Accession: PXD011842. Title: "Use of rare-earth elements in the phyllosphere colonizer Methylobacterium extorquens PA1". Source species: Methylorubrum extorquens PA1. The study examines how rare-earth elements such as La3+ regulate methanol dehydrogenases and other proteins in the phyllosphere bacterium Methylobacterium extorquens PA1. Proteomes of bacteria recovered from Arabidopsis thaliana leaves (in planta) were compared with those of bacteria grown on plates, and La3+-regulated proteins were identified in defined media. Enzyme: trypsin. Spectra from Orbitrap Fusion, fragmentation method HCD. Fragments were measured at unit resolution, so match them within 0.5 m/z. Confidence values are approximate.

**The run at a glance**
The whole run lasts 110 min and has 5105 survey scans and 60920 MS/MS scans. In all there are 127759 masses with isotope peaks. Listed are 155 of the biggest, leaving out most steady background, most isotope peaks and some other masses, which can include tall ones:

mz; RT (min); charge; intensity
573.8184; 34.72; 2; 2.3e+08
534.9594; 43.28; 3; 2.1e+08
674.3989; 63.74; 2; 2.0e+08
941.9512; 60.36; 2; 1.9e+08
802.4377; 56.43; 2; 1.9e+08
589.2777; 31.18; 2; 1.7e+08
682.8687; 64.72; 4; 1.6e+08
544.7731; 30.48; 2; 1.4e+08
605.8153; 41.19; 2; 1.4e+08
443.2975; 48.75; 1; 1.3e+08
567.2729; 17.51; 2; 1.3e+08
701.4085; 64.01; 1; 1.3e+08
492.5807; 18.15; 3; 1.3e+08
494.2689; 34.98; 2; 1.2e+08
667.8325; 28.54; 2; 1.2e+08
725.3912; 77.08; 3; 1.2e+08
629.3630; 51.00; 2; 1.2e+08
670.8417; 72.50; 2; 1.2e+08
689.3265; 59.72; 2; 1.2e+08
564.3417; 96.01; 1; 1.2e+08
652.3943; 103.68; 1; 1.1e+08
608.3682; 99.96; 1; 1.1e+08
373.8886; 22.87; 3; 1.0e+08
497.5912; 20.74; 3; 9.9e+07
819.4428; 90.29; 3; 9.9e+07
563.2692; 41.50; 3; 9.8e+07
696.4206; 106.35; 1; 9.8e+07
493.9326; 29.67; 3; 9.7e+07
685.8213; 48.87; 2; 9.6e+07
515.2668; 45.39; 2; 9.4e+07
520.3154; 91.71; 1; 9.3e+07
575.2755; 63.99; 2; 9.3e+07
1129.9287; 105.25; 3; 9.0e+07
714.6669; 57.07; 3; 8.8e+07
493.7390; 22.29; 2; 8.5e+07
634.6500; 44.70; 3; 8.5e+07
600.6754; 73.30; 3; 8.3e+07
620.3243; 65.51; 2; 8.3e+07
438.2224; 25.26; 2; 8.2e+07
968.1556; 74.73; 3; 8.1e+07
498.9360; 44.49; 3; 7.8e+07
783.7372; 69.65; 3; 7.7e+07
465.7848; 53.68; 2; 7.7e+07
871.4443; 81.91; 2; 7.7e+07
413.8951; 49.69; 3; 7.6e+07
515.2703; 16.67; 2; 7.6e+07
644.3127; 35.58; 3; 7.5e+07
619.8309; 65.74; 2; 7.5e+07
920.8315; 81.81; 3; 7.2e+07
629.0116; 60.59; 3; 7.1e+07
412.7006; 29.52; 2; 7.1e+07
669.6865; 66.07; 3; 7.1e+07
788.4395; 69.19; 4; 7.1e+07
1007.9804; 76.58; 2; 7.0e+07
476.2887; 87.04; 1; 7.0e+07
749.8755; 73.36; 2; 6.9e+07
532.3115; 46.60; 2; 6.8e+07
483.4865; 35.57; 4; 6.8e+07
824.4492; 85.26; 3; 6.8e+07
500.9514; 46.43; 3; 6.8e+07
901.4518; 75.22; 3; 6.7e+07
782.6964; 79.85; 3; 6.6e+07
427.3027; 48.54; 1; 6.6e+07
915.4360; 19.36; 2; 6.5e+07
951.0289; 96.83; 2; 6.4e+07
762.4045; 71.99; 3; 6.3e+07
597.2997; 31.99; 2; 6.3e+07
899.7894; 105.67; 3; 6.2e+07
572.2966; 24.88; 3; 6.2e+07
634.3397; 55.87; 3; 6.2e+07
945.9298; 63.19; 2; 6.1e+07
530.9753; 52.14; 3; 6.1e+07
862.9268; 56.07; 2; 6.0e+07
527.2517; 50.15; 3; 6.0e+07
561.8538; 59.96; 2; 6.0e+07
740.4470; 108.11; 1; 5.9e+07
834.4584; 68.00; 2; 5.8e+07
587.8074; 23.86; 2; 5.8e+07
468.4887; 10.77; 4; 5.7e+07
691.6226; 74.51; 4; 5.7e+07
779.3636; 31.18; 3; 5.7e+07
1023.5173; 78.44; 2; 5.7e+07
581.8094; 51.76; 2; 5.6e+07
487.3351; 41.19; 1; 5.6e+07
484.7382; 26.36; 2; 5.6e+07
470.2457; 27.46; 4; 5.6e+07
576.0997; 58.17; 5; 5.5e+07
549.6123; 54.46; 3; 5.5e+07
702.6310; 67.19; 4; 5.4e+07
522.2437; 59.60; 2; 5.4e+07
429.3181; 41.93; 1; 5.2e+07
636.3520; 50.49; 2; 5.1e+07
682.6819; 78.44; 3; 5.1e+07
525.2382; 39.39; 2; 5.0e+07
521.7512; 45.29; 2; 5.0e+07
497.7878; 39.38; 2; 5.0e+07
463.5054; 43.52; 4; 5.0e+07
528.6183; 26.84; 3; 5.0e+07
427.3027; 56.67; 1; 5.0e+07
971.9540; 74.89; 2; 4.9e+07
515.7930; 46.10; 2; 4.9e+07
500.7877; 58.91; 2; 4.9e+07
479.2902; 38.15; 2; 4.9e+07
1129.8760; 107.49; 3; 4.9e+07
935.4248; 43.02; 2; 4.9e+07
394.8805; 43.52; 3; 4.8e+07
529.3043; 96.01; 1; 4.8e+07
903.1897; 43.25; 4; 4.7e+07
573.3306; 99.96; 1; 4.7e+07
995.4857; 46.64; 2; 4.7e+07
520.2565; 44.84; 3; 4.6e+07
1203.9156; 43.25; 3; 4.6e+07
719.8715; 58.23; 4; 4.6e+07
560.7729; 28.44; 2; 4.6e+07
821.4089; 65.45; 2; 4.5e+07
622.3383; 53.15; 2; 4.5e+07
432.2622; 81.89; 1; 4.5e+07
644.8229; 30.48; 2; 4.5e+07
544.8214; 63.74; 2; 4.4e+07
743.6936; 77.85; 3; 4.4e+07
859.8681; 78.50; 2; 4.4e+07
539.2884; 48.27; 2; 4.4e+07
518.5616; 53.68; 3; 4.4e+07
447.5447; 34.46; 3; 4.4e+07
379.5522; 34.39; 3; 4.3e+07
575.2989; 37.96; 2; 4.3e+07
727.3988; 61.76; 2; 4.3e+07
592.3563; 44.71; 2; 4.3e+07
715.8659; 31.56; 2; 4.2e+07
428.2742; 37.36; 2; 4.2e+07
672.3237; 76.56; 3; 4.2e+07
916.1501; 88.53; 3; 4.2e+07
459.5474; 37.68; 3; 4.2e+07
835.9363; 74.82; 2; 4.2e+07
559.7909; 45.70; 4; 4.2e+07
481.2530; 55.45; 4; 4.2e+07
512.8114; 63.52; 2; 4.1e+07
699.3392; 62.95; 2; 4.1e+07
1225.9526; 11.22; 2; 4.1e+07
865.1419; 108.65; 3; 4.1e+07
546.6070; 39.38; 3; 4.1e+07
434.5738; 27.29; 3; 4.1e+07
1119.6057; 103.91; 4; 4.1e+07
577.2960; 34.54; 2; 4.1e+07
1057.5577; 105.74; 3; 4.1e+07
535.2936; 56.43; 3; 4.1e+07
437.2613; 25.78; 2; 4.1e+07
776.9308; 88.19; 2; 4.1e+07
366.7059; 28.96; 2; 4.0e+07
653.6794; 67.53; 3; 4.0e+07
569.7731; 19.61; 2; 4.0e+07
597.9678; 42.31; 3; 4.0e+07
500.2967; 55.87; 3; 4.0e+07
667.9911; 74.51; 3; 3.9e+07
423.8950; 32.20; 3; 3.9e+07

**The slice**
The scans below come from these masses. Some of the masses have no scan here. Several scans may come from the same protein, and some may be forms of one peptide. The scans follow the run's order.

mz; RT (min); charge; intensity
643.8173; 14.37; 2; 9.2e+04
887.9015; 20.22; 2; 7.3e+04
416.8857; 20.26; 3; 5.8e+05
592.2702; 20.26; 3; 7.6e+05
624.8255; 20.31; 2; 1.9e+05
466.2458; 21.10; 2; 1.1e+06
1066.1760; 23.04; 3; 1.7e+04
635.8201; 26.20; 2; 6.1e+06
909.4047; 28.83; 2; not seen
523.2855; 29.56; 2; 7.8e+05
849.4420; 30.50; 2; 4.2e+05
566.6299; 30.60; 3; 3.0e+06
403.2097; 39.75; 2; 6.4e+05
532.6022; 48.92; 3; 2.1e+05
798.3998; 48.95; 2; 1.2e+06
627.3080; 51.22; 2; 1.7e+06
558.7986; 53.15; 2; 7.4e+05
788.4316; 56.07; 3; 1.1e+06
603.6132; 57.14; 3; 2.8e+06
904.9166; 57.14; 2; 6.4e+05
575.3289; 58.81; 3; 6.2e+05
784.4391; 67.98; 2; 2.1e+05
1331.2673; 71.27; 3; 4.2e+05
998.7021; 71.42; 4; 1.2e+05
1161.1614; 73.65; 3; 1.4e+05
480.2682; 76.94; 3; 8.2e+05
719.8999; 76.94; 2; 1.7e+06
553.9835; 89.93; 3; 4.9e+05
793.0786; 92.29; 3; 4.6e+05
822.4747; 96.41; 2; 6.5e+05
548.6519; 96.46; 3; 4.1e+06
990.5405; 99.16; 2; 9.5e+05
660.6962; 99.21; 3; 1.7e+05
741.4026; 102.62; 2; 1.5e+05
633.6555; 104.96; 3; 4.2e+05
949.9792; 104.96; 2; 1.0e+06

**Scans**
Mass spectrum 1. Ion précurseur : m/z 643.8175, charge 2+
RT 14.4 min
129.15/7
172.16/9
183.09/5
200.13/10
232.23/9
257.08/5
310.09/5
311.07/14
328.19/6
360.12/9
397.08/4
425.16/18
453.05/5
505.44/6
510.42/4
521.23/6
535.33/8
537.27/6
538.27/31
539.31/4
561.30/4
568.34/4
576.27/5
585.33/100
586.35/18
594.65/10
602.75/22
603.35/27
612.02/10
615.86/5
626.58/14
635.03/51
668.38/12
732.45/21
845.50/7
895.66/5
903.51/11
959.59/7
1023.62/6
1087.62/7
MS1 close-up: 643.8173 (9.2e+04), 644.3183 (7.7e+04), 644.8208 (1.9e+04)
Peak labels:
a2	172.16
b2-NH3	183.09
b2	200.13
y2	232.23
b3-H2O	310.09
b3-NH3	311.07
b3	328.19
y3	360.12
b4-NH3	425.16
b5-H2O	537.27
b5-NH3	538.27
b5-NH3 isotope	539.31
y5-NH3	568.34
y5	585.33
y5 isotope	586.35
p-H2O++	635.03
y6	732.45
y7	845.50
y8	959.59
y9	1087.62
Proposed peptide: QAQNLM(+15.99)PQQGR 0.99

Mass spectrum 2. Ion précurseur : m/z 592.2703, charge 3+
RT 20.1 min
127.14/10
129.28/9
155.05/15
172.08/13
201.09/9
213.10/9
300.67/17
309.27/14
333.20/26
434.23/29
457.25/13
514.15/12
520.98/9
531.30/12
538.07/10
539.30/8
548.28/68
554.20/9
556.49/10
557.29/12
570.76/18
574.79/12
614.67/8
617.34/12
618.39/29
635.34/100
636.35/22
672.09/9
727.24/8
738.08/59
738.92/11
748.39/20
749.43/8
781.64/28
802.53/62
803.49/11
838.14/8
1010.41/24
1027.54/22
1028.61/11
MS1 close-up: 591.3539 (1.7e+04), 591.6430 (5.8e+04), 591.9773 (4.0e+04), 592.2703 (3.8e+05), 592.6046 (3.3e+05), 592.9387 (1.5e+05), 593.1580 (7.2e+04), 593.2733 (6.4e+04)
Peak labels:
b2-NH3	155.05
b2	172.08
y3	333.20
y4	434.23
b9++	514.15
y5	548.28
y10++ or b5-NH3	554.20
b10++	570.76
b11++	614.67
y6-H2O	617.34
y6	635.34
y6 isotope	636.35
y13++	738.08
y7	748.39
y7 isotope	749.43
y14++	802.53
b9-NH3	1010.41
b9	1027.54
b9 isotope	1028.61
Proposed peptide: GNENRPDEDLSNTGTR 0.99

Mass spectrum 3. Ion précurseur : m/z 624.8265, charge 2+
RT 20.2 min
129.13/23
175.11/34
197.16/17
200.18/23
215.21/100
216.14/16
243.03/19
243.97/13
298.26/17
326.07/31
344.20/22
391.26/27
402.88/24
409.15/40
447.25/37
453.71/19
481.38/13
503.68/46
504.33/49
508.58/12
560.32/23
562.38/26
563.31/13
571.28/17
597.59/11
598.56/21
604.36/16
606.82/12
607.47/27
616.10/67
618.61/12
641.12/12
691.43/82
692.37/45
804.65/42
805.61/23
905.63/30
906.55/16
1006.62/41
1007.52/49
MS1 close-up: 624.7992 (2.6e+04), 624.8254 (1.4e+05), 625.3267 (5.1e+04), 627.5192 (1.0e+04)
Peak labels:
y1	175.11
a2	215.21
b2	243.03
b3	344.20
y7++	402.88
y4	447.25
y8++	453.71
y9++	503.68
y10++	560.32
y5	562.38
p-H2O++	616.10
y6	691.43
y6 isotope	692.37
y7	804.65
y7 isotope	805.61
y8	905.63
y8 isotope	906.55
y9	1006.62
Proposed peptide: EITTLEDGSKR 0.99

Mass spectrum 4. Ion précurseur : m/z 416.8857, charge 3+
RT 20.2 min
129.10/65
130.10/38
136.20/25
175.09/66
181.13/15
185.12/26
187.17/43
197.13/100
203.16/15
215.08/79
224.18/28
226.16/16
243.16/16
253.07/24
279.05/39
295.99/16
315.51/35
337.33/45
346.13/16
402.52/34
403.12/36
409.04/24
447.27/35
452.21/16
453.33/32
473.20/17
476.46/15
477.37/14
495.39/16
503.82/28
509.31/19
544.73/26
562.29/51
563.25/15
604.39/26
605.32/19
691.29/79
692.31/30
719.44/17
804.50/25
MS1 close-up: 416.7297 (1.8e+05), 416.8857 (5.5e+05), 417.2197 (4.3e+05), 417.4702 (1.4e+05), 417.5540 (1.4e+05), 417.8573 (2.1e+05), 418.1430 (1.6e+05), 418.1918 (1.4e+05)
Same neutral mass as scan 3, in a different charge state and at about the same time. The peaks in common include that scan's y1, y4, y5, y6, y7, y7++, y8++ and y9++.
Peak labels:
y1	175.09
a2	215.08
y4++	224.18
b2	243.16
y6++	346.13
y7++	403.12
y4	447.27
y8++	453.33
y9++	503.82
y5	562.29
y5 isotope	563.25
y6	691.29
y6 isotope	692.31
y7	804.50
Proposed peptide: EITTLEDGSKR 0.99

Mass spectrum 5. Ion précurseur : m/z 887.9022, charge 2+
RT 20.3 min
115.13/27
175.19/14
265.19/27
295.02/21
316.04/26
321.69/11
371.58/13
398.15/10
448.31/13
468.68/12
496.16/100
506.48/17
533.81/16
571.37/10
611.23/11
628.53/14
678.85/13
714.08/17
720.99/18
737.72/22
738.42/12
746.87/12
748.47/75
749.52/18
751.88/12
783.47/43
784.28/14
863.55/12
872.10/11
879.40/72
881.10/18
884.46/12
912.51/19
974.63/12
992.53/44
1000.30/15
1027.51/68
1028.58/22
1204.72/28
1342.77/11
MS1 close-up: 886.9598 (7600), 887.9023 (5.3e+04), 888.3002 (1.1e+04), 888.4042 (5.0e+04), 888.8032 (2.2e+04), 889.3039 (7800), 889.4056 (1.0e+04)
Peak labels:
y1	175.19
b4-NH3	398.15
b5	571.37
y7	748.47
y7 isotope	749.52
b7	783.47
b7 isotope	784.28
y8	863.55
a8	884.46
b8	912.51
y9-H2O	974.63
y9	992.53
b9	1027.51
b9 isotope	1028.58
y11	1204.72
y12-H2O	1342.77
Proposed peptide: GNENRPDEDLSNTGTR 0.90

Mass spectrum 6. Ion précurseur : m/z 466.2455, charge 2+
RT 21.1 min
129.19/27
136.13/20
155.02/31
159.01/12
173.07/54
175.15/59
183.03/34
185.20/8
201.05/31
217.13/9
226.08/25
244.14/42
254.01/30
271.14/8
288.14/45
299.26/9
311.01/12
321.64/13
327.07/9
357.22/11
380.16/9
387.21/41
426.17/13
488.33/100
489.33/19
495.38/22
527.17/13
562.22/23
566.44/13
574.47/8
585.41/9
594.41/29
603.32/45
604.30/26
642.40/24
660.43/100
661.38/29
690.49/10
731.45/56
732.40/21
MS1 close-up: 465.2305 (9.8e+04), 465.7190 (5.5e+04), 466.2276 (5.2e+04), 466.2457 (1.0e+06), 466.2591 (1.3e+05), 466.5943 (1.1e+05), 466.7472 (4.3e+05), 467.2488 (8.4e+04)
Peak labels:
a2	173.07
y1	175.15
b2-H2O	183.03
y3-H2O++	185.20
b2	201.05
a3	244.14
b3-H2O	254.01
y2-NH3	271.14
y2	288.14
y3	387.21
b5-H2O	426.17
y4	488.33
y4 isotope	489.33
b6-H2O	527.17
y5	603.32
y6	660.43
y6 isotope	661.38
y7	731.45
y7 isotope	732.40
Proposed peptide: EAAGDTVIR 0.99

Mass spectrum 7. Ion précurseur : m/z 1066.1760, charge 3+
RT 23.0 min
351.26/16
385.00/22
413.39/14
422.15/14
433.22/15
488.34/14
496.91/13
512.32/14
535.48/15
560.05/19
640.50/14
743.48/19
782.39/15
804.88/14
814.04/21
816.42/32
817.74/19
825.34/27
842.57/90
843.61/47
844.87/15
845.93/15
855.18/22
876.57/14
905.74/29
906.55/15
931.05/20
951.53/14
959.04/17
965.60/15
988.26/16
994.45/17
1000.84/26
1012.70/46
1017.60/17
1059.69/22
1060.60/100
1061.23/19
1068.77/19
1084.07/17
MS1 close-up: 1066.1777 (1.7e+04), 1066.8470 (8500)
Peak labels: none
Proposed peptide: no confident match

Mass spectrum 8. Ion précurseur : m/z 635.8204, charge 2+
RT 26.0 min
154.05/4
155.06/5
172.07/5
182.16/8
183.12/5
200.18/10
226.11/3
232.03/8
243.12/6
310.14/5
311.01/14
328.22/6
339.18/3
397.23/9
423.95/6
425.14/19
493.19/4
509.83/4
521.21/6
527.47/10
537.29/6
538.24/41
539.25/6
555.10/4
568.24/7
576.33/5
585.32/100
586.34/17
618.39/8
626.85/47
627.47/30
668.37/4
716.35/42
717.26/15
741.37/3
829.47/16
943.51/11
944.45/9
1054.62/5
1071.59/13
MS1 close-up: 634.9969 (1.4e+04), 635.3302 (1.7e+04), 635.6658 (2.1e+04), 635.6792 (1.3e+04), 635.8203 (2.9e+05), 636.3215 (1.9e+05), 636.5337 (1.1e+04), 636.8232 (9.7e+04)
Compared with scan 1, this peptide measures about 15.99 Da lighter. Shared peaks include scan 1's b2, b3, y2 and y5. Shifted by that mass: that scan's y6 to 716.35, y7 to 829.47, y8 to 943.51, y9 to 1071.59.
Peak labels:
a2	172.07
b2-H2O	182.16
b2	200.18
y2	232.03
b3-H2O	310.14
b3	328.22
b4-NH3	425.14
b5-H2O	537.29
b5-NH3	538.24
b5-NH3 isotope	539.25
y5-NH3	568.24
y5	585.32
y5 isotope	586.34
p-H2O++	626.85
b6-H2O	668.37
y6	716.35
y6 isotope	717.26
y7	829.47
y8	943.51
y9-NH3	1054.62
y9	1071.59
Proposed peptide: QAQNLMPQQGR 0.99

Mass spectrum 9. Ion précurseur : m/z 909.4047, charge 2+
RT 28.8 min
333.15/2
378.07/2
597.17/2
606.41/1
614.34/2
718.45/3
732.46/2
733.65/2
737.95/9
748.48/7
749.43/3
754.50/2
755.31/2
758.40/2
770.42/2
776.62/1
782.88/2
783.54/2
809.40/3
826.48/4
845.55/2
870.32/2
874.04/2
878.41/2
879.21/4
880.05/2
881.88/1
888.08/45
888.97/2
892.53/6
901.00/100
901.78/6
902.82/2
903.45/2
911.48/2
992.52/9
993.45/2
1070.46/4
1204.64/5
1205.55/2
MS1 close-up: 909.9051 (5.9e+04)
Peak labels:
b5	614.34
y13++	737.95
y7	748.48
y7 isotope	749.43
b7-NH3	809.40
b7	826.48
y9	992.52
y9 isotope	993.45
b9	1070.46
y11	1204.64
y11 isotope	1205.55
Proposed peptide: (+43.01)-GNENRPDEDLSNTGTR 0.35 or something else 0.65

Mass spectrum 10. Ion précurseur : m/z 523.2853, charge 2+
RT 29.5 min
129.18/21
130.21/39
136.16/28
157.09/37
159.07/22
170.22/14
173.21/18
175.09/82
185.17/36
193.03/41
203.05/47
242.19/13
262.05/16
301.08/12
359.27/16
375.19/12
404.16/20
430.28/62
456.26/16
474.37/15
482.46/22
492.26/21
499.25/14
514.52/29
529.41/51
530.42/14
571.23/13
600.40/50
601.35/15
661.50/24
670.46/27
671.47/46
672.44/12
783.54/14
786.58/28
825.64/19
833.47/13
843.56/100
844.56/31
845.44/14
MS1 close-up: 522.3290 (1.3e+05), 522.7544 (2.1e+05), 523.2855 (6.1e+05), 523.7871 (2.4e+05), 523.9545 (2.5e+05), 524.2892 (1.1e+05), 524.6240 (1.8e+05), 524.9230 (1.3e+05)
Peak labels:
y1-H2O	157.09
a2 or y1	175.09
b2-H2O	185.17
b2	203.05
b3-H2O	242.19
y3	359.27
b4	375.19
y4	430.28
b6-H2O	499.25
p-H2O++	514.52
y5	529.41
y5 isotope	530.42
y6	600.40
y6 isotope	601.35
y7	671.47
y7 isotope	672.44
y8	786.58
y9	843.56
y9 isotope	844.56
Proposed peptide: TTGDAAVAIAR 0.99

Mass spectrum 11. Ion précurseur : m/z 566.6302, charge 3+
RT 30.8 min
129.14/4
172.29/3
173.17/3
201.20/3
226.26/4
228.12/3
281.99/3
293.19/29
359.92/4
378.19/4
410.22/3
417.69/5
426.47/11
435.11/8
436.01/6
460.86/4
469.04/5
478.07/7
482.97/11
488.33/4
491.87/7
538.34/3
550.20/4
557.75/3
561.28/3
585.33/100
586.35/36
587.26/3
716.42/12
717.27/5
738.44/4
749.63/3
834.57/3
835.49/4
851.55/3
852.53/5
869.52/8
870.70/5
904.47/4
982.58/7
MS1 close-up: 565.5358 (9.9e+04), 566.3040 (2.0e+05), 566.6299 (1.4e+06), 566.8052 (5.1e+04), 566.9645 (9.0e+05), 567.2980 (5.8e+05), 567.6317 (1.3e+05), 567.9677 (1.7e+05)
Peak labels:
a2	173.17
b2	201.20
y5++	293.19
b7++	378.19
b4-H2O	410.22
b8-H2O++	426.47
b8++	435.11
b9-H2O++	482.97
y4	488.33
b9++	491.87
b5-H2O	538.34
y5	585.33
y5 isotope	586.35
y6	716.42
y6 isotope	717.27
b7-NH3	738.44
y13++	749.63
b8-H2O	851.55
b8	869.52
b8 isotope	870.70
b9	982.58
Proposed peptide: EAVKQAQNLMPQQGR 0.99

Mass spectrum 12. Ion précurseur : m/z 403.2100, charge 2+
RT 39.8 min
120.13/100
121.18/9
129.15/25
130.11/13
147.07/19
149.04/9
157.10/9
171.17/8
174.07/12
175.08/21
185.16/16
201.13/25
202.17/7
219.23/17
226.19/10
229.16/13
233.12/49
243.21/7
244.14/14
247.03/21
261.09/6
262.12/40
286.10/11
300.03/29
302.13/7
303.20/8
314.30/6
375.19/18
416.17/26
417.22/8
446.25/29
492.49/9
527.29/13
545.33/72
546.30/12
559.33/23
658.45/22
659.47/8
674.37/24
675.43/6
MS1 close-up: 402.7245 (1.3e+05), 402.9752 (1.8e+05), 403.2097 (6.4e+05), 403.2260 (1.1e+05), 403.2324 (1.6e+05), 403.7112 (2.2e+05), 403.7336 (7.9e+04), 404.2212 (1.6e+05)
Peak labels:
y1-H2O	129.15
y1	147.07
y2-H2O	244.14
b2	247.03
y2	262.12
y3	375.19
y4	446.25
y5	559.33
y6	674.37
y6 isotope	675.43
Proposed peptide: MDIALDK 0.99

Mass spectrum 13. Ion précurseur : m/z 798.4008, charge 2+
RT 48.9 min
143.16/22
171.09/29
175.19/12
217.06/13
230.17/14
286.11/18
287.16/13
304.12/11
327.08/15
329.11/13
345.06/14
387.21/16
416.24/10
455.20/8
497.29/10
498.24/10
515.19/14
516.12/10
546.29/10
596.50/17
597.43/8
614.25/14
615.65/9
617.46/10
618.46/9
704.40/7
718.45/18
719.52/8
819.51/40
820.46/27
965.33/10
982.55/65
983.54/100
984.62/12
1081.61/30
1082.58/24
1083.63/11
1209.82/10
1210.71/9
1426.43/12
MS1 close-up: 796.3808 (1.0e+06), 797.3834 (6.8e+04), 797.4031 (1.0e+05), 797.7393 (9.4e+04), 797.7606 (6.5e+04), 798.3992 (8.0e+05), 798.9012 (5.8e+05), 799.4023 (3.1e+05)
Peak labels:
a2	143.16
b2	171.09
y1	175.19
b3	286.11
y2	304.12
b4	387.21
b5-H2O	497.29
b5	515.19
y4	546.29
b6-H2O or y10-H2O++	596.50
b6	614.25
y5	617.46
y12-H2O++	704.40
y6	718.45
y6 isotope	719.52
y7	819.51
y7 isotope	820.46
y8	982.55
y9	1081.61
y9 isotope	1082.58
y10	1209.82
y10 isotope	1210.71
Proposed peptide: AVDTQVYTTAEIER 0.99

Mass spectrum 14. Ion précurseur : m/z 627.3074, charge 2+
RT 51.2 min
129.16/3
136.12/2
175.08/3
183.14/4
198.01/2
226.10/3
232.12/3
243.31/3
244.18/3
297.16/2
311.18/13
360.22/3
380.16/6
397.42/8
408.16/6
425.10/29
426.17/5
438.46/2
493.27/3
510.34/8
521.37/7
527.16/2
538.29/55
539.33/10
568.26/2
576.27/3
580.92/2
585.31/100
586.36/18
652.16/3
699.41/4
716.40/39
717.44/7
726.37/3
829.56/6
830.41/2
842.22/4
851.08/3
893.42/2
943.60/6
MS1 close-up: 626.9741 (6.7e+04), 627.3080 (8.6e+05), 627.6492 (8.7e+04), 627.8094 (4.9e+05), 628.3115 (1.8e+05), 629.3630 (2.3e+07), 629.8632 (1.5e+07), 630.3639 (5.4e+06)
Compared with scan 8, this peptide measures about 17.03 Da lighter. Recurring here: scan 8's y2, y5, y6, y7 and y8. Moved by the same mass: scan 8's b2 to 183.14, b3 to 311.18.
Peak labels:
y1	175.08
b2	183.14
y2	232.12
b3	311.18
y3	360.22
b4-NH3	408.16
b4	425.10
b4 isotope	426.17
a5	510.34
b5-NH3	521.37
b5	538.29
b5 isotope	539.33
y5-NH3	568.26
y5	585.31
y5 isotope	586.36
y6-NH3	699.41
y6	716.40
y6 isotope	717.44
y7	829.56
y7 isotope	830.41
y8	943.60
Proposed peptide: (-17.03)-QAQNLMPQQGR 0.99

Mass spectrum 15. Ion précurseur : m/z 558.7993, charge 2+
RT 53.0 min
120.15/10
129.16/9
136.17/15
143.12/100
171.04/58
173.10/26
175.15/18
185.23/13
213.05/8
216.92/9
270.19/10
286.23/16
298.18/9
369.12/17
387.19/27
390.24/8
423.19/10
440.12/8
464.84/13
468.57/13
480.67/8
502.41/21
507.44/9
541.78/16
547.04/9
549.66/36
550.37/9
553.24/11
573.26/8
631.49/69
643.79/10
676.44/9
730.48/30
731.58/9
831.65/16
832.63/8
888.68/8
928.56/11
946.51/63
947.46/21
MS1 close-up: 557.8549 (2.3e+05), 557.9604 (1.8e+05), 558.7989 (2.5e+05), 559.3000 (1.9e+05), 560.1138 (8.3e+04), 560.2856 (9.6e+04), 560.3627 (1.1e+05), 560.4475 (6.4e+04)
Peak labels:
a2	143.12
b2	171.04
y1	175.15
b3	286.23
b4-H2O	369.12
b4 or y3	387.19
y4	502.41
p-H2O++	549.66
y5	631.49
y6	730.48
y6 isotope	731.58
y7	831.65
y7 isotope	832.63
y8-H2O	928.56
y8	946.51
y8 isotope	947.46
Proposed peptide: AVDTVEDLVR 0.99

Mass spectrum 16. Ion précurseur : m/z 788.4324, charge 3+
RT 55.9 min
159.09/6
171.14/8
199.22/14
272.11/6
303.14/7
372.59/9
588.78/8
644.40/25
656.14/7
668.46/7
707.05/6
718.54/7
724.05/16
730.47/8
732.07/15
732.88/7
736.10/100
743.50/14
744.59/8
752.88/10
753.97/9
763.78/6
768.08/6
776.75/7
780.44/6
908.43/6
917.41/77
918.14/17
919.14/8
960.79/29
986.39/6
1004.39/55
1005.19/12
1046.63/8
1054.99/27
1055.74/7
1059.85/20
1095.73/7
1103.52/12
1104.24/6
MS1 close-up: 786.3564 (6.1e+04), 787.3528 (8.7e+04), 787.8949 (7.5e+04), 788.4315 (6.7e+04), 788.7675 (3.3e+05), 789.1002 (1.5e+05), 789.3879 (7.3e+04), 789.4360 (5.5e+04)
Peak labels:
b2	159.09
y8++	372.59
y7	644.40
y23+++	736.10
y8	743.50
y8 isotope	744.59
b20++ or y19++	917.41
y20++	960.79
y21++	1004.39
y22++	1054.99
y23++	1103.52
Proposed peptide: ASPTSSPQIRPGGTLGIVGGGQLGR 0.90

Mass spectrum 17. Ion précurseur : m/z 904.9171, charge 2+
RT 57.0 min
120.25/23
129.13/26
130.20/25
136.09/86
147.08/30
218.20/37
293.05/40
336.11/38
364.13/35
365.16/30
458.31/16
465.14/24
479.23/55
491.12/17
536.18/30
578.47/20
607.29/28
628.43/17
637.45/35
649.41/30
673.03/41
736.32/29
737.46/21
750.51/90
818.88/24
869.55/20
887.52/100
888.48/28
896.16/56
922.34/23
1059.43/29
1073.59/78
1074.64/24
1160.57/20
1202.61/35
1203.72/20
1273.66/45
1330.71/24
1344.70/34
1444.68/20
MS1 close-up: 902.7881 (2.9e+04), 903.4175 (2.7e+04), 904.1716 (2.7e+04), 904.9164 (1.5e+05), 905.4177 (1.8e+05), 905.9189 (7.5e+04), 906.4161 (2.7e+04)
Peak labels:
immonium F	120.25
y1-H2O	129.13
immonium Y	136.09
y1	147.08
y2	218.20
b3	336.11
b4	465.14
y4	479.23
b5	536.18
y5	578.47
b6	607.29
y11-H2O++	628.43
y11++	637.45
y6	649.41
y12++	673.03
b7	736.32
y7	750.51
y14++	818.88
y8-H2O	869.55
y8	887.52
y8 isotope	888.48
p-H2O++	896.16
b8	922.34
b9	1059.43
y9	1073.59
y9 isotope	1074.64
b10	1160.57
y10	1202.61
y10 isotope	1203.72
y11	1273.66
b12	1330.71
y12	1344.70
b13	1444.68
Proposed peptide: GDYEAAEWHTAVNFAK 0.99

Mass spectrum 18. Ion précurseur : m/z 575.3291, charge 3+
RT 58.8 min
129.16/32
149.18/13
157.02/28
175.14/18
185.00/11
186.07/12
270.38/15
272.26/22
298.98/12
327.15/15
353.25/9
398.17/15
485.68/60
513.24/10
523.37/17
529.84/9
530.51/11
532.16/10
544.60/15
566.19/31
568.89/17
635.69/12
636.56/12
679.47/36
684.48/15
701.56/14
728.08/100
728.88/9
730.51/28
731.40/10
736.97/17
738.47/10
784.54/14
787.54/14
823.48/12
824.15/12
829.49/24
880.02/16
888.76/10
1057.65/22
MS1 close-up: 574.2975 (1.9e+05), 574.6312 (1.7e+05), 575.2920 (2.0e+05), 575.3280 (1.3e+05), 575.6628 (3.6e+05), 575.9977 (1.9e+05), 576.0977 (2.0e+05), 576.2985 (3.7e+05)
Peak labels:
a2	129.16
y1	175.14
y9+++	353.25
y14+++	485.68
y15+++	523.37
y4	530.51
y13++	679.47
y14++	728.08
y6	730.51
y6 isotope	731.40
y15++	784.54
y7	829.49
y9	1057.65
Proposed peptide: GVLPSGGVDIVAEQVKR 0.99

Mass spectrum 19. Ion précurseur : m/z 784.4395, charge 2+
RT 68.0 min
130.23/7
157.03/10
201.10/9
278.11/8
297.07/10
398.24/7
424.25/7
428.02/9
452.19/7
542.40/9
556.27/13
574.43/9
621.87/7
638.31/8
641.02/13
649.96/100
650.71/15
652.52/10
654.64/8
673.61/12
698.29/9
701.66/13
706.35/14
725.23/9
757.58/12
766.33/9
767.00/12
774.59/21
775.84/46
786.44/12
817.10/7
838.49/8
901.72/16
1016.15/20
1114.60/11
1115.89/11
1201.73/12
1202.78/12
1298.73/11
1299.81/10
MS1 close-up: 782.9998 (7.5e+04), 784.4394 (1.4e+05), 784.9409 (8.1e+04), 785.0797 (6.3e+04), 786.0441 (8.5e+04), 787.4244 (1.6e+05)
Against scan 18, this peptide measures about 156.10 Da lighter. Moved by the same mass, divided by the ion's charge: scan 18's y6 to 574.43 (y5 here), y7 to 673.61 (y6 here), y9 to 901.72 (y8 here), y14++ to 649.96 (y13++ here), y15++ to 706.35 (y14++ here).
Peak labels:
y1-NH3	130.23
b2	157.03
y5-H2O	556.27
y5	574.43
y13-H2O++	641.02
y13++	649.96
y6	673.61
y14++	706.35
p-H2O++	775.84
y7	786.44
y8	901.72
y11	1114.60
y12	1201.73
y13	1298.73
y13 isotope	1299.81
Proposed peptide: GVLPSGGVDIVAEQVK 0.99

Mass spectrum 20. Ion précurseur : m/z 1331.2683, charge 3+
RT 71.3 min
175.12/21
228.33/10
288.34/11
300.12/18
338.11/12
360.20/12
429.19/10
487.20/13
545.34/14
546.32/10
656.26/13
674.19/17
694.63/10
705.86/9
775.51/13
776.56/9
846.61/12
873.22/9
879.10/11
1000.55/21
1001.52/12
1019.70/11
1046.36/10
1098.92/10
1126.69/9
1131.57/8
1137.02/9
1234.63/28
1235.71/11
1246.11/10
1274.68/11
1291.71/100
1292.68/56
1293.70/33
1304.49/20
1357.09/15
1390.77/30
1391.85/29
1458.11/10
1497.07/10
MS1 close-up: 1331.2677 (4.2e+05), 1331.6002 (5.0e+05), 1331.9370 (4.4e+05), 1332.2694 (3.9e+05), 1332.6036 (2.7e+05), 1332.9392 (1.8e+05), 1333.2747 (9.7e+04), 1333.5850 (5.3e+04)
Peak labels:
y1	175.12
y2	288.34
b3	300.12
y4	545.34
b6 or y5-H2O	656.26
y5	674.19
y6	775.51
y7	846.61
b10	1000.55
b10 isotope	1001.52
y11	1234.63
y11 isotope	1235.71
y12-NH3 or y37+++	1274.68
y12	1291.71
y12 isotope	1292.68
y13	1390.77
y13 isotope	1391.85
y29++	1497.07
Proposed peptide: AVEVKEGATDPDSGSNPTDDGSIDMLVGGTDDATEQEIR 0.90

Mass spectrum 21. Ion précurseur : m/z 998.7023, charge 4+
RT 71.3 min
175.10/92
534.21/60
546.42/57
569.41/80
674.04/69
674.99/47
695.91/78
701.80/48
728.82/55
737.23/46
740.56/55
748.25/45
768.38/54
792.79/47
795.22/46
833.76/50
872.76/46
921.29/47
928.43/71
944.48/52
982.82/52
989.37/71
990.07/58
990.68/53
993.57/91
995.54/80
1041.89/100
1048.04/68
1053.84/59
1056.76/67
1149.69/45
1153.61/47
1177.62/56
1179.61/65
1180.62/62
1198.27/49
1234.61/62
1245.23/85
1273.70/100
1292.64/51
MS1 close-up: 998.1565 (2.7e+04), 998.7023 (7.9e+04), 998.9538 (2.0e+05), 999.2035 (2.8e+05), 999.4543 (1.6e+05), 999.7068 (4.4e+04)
Peak labels:
y1	175.10
b20++	993.57
y10	1177.62
b24++	1179.61
y11	1234.61
b25++	1245.23
Proposed peptide: AVEVKEGATDPDSGSNPTDDGSIDMLVGGTDDATEQEIR 0.60 or something else 0.40

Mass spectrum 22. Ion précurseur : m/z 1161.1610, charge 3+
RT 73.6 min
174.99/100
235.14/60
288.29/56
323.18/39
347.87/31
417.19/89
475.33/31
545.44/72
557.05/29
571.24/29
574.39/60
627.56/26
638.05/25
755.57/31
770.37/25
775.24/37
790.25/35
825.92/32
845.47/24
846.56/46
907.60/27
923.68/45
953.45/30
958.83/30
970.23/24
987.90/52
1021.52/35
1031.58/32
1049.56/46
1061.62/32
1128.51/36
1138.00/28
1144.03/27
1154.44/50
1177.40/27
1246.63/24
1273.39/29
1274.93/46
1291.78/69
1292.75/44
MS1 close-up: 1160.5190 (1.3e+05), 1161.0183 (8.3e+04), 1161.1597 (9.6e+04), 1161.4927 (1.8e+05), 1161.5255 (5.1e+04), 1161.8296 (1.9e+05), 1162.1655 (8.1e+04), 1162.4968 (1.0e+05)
Compared with scan 20, this peptide measures about 510.32 Da lighter. Shared peaks include scan 20's y1, y2, y4, y6, y7 and y12.
Peak labels:
y1	174.99
y2	288.29
y3	417.19
y4	545.44
b6	571.24
y6	775.24
y15++	825.92
y7	846.56
b19-H2O++	907.60
b11	1031.58
b12	1128.51
b24-H2O++	1144.03
y10 or y22++	1177.40
y12	1291.78
y12 isotope	1292.75
Proposed peptide: EGATDPDSGSNPTDDGSIDM(+15.99)LVGGTDDATEQEIR 0.90

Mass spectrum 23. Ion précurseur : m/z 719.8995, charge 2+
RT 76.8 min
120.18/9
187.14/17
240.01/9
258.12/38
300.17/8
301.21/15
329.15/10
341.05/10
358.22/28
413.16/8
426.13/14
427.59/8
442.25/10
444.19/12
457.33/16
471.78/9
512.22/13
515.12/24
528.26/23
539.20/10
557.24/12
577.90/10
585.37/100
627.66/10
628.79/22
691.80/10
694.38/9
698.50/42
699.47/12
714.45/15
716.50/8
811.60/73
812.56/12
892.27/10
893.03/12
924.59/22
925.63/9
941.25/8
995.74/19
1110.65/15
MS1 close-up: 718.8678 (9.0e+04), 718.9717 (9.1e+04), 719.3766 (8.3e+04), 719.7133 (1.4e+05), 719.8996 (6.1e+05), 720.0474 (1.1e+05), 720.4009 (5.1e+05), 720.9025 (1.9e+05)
Peak labels:
b2	187.14
b3	258.12
y3	301.21
b4	329.15
y4	358.22
b5-H2O	426.13
b5	444.19
y5	457.33
b6	515.12
y6	528.26
y7	585.37
y8	698.50
y8 isotope	699.47
y9	811.60
y9 isotope	812.56
y10	924.59
y10 isotope	925.63
y11	995.74
y12	1110.65
Proposed peptide: ADAADAILLGAVGGPK 0.99

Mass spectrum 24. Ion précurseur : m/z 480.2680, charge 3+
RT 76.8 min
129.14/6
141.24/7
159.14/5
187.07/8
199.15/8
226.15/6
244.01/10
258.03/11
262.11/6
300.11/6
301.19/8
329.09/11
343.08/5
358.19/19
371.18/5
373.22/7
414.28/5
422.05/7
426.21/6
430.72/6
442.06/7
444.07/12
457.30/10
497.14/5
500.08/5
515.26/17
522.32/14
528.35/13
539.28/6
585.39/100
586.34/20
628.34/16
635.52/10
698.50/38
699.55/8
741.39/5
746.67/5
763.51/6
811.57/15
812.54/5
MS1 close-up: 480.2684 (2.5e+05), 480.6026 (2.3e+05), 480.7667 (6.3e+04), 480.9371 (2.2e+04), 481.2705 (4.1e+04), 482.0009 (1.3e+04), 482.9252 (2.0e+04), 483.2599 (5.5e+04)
The same neutral mass as scan 23, at another charge and at about the same time. The peaks in common include that scan's b6, y3, y4, y5, y6, y7, y8 and y9.
Peak labels:
y1-H2O	129.14
a2	159.14
b2	187.07
y2-H2O	226.15
b3	258.03
y3	301.19
b4	329.09
y4	358.19
b8++	371.18
b5-H2O	426.21
b5	444.07
y5	457.30
b6-H2O	497.14
b6	515.26
y6	528.35
y7	585.39
y7 isotope	586.34
b7	628.34
y8	698.50
y8 isotope	699.55
b8	741.39
y9	811.57
y9 isotope	812.54
Proposed peptide: ADAADAILLGAVGGPK 0.99

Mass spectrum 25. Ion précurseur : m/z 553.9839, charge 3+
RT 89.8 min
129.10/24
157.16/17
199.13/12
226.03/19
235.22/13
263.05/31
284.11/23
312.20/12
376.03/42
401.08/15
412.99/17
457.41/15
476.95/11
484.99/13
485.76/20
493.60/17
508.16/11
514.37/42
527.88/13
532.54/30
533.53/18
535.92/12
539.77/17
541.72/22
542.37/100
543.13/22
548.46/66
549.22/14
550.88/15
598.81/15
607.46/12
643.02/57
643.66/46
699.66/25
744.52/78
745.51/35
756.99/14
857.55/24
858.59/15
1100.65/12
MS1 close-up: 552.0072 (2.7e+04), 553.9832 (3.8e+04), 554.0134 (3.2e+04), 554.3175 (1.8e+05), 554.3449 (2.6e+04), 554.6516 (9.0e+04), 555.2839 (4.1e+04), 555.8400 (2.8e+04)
Peak labels:
y1-H2O	157.16
b2	263.05
b3	376.03
y3	401.08
y8++	493.60
y4	514.37
y9++	550.88
y10++	607.46
y11++	643.02
y12++	699.66
y6	744.52
y6 isotope	745.51
y13++	756.99
y7	857.55
y7 isotope	858.59
y9	1100.65
Proposed peptide: M(+15.99)DIALDKITEIILR 0.99

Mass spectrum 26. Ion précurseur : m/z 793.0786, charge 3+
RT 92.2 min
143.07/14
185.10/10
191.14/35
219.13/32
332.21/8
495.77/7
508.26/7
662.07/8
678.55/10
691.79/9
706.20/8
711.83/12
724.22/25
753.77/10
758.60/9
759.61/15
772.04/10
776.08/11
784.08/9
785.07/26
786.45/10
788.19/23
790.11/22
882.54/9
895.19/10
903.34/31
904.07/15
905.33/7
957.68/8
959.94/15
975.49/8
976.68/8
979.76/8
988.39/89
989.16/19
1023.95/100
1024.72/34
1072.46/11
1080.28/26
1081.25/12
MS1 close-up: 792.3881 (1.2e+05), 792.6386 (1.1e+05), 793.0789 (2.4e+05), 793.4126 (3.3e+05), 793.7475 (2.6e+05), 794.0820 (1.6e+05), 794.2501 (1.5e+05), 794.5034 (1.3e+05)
Peak labels:
a2	191.14
b2	219.13
b3	332.21
y4	508.26
y13++	724.22
b14++	758.60
y16++	903.34
y9-H2O	957.68
y17++	959.94
y9	975.49
y18++	988.39
y19++	1023.95
y20++	1080.28
Proposed peptide: SMIAGLNEDERADLGALLYIGR 0.90

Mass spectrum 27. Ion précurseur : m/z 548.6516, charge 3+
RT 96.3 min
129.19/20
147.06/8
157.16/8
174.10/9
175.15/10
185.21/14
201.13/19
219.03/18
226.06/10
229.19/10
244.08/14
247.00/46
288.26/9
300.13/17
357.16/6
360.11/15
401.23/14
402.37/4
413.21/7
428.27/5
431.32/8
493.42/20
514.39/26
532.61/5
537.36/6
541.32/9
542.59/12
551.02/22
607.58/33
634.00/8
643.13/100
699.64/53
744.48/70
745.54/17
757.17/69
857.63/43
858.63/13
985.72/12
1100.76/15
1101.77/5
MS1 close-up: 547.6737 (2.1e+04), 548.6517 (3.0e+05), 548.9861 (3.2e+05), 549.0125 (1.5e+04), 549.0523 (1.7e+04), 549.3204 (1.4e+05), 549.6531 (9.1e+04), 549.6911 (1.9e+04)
Against scan 25, the neutral mass is about 16.00 Da lighter. Shared peaks include scan 25's y7, y8++, y9, y9++, y10++, y11++, y12++ and y13++. Shifted by that mass: scan 25's b2 to 247.00, b3 to 360.11.
Peak labels:
y1-H2O	157.16
y1	175.15
y3++	201.13
a2	219.03
b2-H2O	229.19
b2	247.00
y2	288.26
b3	360.11
y3	401.23
y3 isotope	402.37
b4-H2O	413.21
b4	431.32
y8++	493.42
y4	514.39
y9++	551.02
y10++	607.58
y11-H2O++	634.00
y11++	643.13
y12++	699.64
y6	744.48
y6 isotope	745.54
y13++	757.17
y7	857.63
y7 isotope	858.63
y8	985.72
y9	1100.76
y9 isotope	1101.77
Proposed peptide: MDIALDKITEIILR 0.99

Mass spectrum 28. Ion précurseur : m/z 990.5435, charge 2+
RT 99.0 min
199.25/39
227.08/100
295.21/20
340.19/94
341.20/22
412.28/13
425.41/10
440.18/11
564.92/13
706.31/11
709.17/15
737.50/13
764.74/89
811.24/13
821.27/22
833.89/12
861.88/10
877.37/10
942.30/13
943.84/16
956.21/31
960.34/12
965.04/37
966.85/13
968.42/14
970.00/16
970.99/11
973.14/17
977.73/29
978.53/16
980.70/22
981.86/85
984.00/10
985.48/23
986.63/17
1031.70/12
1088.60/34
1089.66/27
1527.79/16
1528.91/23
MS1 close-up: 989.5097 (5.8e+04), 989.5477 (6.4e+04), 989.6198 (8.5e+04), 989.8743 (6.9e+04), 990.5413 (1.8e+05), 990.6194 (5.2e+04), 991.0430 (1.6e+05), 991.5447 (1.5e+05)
Peak labels:
a2	199.25
b2	227.08
b3	340.19
a4	425.41
y6	706.31
y15++	764.74
y16++	821.27
y17++	877.37
p-H2O++	981.86
y9	1031.70
y10	1088.60
y10 isotope	1089.66
y15	1527.79
Proposed peptide: LLLLPGDGIGPEVMAEVEK 0.90

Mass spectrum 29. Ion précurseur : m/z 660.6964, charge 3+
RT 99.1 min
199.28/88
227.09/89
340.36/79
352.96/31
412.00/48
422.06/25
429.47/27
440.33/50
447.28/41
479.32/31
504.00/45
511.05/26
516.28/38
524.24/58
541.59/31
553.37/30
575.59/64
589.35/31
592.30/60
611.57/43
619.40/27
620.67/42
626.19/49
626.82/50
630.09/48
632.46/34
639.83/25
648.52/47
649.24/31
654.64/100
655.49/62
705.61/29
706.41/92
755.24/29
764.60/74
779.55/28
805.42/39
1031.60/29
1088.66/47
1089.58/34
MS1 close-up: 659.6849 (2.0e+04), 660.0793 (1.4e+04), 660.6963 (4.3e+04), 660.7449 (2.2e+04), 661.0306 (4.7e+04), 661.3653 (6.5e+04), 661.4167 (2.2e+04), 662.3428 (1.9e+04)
Same neutral mass as scan 28, in a different charge state and at about the same time. Recurring here: that scan's b2, b3, y6, y9, y10 and y15++.
Peak labels:
a2	199.28
b2	227.09
b3	340.36
y9++	516.28
b11++	524.24
y5	575.59
y12++	630.09
y6	706.41
y15++	764.60
b8	779.55
y7	805.42
y9	1031.60
y10	1088.66
y10 isotope	1089.58
Proposed peptide: LLLLPGDGIGPEVMAEVEK 0.99

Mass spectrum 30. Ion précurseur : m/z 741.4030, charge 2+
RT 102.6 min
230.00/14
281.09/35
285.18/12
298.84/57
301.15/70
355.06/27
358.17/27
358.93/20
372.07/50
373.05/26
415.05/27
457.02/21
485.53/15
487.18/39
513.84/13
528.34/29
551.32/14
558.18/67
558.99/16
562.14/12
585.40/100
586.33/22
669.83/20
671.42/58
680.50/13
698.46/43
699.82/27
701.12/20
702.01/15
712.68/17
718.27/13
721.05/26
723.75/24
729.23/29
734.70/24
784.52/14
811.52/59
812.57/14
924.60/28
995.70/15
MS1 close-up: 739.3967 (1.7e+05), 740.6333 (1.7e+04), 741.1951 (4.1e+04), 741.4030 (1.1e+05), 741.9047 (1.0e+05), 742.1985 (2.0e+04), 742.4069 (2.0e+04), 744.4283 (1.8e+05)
Compared with scan 23, the neutral mass is about 43.01 Da heavier. Recurring here: that scan's y4, y6, y7, y8, y9, y10 and y11. Moved by the same mass: scan 23's b2 to 230.00, b4 to 372.07, b5 to 487.18, b6 to 558.18.
Peak labels:
b2	230.00
b3 or y3	301.15
y4	358.17
b4	372.07
b5	487.18
y6	528.34
b6	558.18
b6 isotope	558.99
y7	585.40
y7 isotope	586.33
b7	671.42
y8	698.46
b8	784.52
y9	811.52
y9 isotope	812.57
y10	924.60
y11	995.70
Proposed peptide: (+43.01)-ADAADAILLGAVGGPK 0.90

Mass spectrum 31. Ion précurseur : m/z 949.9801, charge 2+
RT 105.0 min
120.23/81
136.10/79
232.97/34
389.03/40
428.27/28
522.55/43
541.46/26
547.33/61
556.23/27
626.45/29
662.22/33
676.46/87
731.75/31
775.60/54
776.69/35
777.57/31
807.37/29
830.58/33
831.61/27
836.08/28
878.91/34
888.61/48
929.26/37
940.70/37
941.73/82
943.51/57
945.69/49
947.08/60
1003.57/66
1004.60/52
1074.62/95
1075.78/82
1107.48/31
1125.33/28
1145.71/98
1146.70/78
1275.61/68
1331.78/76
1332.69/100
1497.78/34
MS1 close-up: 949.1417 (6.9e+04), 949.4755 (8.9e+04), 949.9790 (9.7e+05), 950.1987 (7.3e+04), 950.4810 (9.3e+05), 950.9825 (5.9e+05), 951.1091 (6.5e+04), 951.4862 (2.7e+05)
Peak labels:
immonium F	120.23
y5	547.33
y6	676.46
y7	775.60
y7 isotope	776.69
b8-H2O	807.37
y8	888.61
y9	1003.57
y9 isotope	1004.60
y10	1074.62
y10 isotope	1075.78
y11	1145.71
y11 isotope	1146.70
y13	1331.78
Proposed peptide: YSFGLGEAADLVESAITR 0.99

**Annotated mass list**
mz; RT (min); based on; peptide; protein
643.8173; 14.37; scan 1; QAQNLM(+15.99)PQQGR; Uncharacterized protein (A0AAX3WC83)
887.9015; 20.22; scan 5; GNENRPDEDLSNTGTR; Uncharacterized protein (A0AAX3WJ94)
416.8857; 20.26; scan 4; EITTLEDGSKR; leuB
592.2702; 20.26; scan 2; GNENRPDEDLSNTGTR; Uncharacterized protein (A0AAX3WJ94)
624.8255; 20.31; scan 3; EITTLEDGSKR; leuB
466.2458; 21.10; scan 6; EAAGDTVIR; DUF3775 domain-containing protein (A0A1S1P395)
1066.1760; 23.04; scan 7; unassigned; -
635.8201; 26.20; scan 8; QAQNLMPQQGR; Uncharacterized protein (A0AAX3WC83)
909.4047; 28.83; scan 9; (+43.01)-GNENRPDEDLSNTGTR (only a guess); Uncharacterized protein (A0AAX3WJ94), if the peptide is right
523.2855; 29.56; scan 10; TTGDAAVAIAR; purK
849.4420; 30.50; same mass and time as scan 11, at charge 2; EAVKQAQNLMPQQGR; Uncharacterized protein (A0AAX3WC83)
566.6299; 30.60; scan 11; EAVKQAQNLMPQQGR; Uncharacterized protein (A0AAX3WC83)
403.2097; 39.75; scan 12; MDIALDK; DUF3775 domain-containing protein (A0A1S1P395)
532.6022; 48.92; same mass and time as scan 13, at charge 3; AVDTQVYTTAEIER; leuB
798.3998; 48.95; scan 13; AVDTQVYTTAEIER; leuB
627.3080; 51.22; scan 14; (-17.03)-QAQNLMPQQGR; Uncharacterized protein (A0AAX3WC83)
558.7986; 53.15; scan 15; AVDTVEDLVR; purK
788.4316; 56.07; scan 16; ASPTSSPQIRPGGTLGIVGGGQLGR; purK
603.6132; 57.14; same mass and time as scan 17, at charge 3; GDYEAAEWHTAVNFAK; DUF3775 domain-containing protein (A0A1S1P395)
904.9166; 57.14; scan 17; GDYEAAEWHTAVNFAK; DUF3775 domain-containing protein (A0A1S1P395)
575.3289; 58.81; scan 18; GVLPSGGVDIVAEQVKR; YihY/virulence factor BrkB family protein (A0AAX3W8K9)
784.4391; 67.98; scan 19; GVLPSGGVDIVAEQVK; YihY/virulence factor BrkB family protein (A0AAX3W8K9)
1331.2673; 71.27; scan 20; AVEVKEGATDPDSGSNPTDDGSIDMLVGGTDDATEQEIR; DUF3775 domain-containing protein (A0A1S1P395)
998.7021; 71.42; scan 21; AVEVKEGATDPDSGSNPTDDGSIDMLVGGTDDATEQEIR (uncertain); DUF3775 domain-containing protein (A0A1S1P395), if the peptide is right
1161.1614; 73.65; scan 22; EGATDPDSGSNPTDDGSIDM(+15.99)LVGGTDDATEQEIR; DUF3775 domain-containing protein (A0A1S1P395)
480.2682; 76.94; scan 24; ADAADAILLGAVGGPK; leuB
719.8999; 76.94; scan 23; ADAADAILLGAVGGPK; leuB
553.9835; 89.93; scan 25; M(+15.99)DIALDKITEIILR; DUF3775 domain-containing protein (A0A1S1P395)
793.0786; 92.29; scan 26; SMIAGLNEDERADLGALLYIGR; DUF3775 domain-containing protein (A0A1S1P395)
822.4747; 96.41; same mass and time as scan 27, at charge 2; MDIALDKITEIILR; DUF3775 domain-containing protein (A0A1S1P395)
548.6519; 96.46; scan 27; MDIALDKITEIILR; DUF3775 domain-containing protein (A0A1S1P395)
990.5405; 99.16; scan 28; LLLLPGDGIGPEVMAEVEK; leuB
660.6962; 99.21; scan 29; LLLLPGDGIGPEVMAEVEK; leuB
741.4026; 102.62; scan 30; (+43.01)-ADAADAILLGAVGGPK; leuB
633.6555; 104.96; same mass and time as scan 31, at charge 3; YSFGLGEAADLVESAITR; leuB
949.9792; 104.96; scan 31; YSFGLGEAADLVESAITR; leuB

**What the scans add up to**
- Scans 1, 8, 11 and 14: 2 peptides of Uncharacterized protein (KEC54_21510, A0AAX3WC83, Methylorubrum extorquens). These scans cover residues 193-207 of its 207 residues.
- Scans 3, 4, 13, 23, 24, 28, 29, 30 and 31: 5 peptides of 3-isopropylmalate dehydrogenase (leuB, A0AAX3WA53, Methylorubrum extorquens). These scans cover residues 6-24, 64-79, 148-172 and 315-332 of its 369 residues.
- Scans 6, 12, 17, 20, 22, 25, 26 and 27: 7 peptides of DUF3775 domain-containing protein (BK022_18110, A0A1S1P395, Methylorubrum extorquens). These scans cover residues 1-14, 17-93 and 96-104 of its 132 residues. Scan 21 may belong here too.
- Scans 10, 15 and 16: 3 peptides of N5-carboxyaminoimidazole ribonucleotide synthase (purK, A0AAX3WKE8, Methylorubrum extorquens). These scans cover residues 2-26, 131-140 and 236-246 of its 370 residues.
- Scans 18 and 19: 2 peptides of YihY/virulence factor BrkB family protein (KEC54_14015, A0AAX3W8K9, Methylorubrum extorquens). These scans cover residues 163-179 of its 397 residues.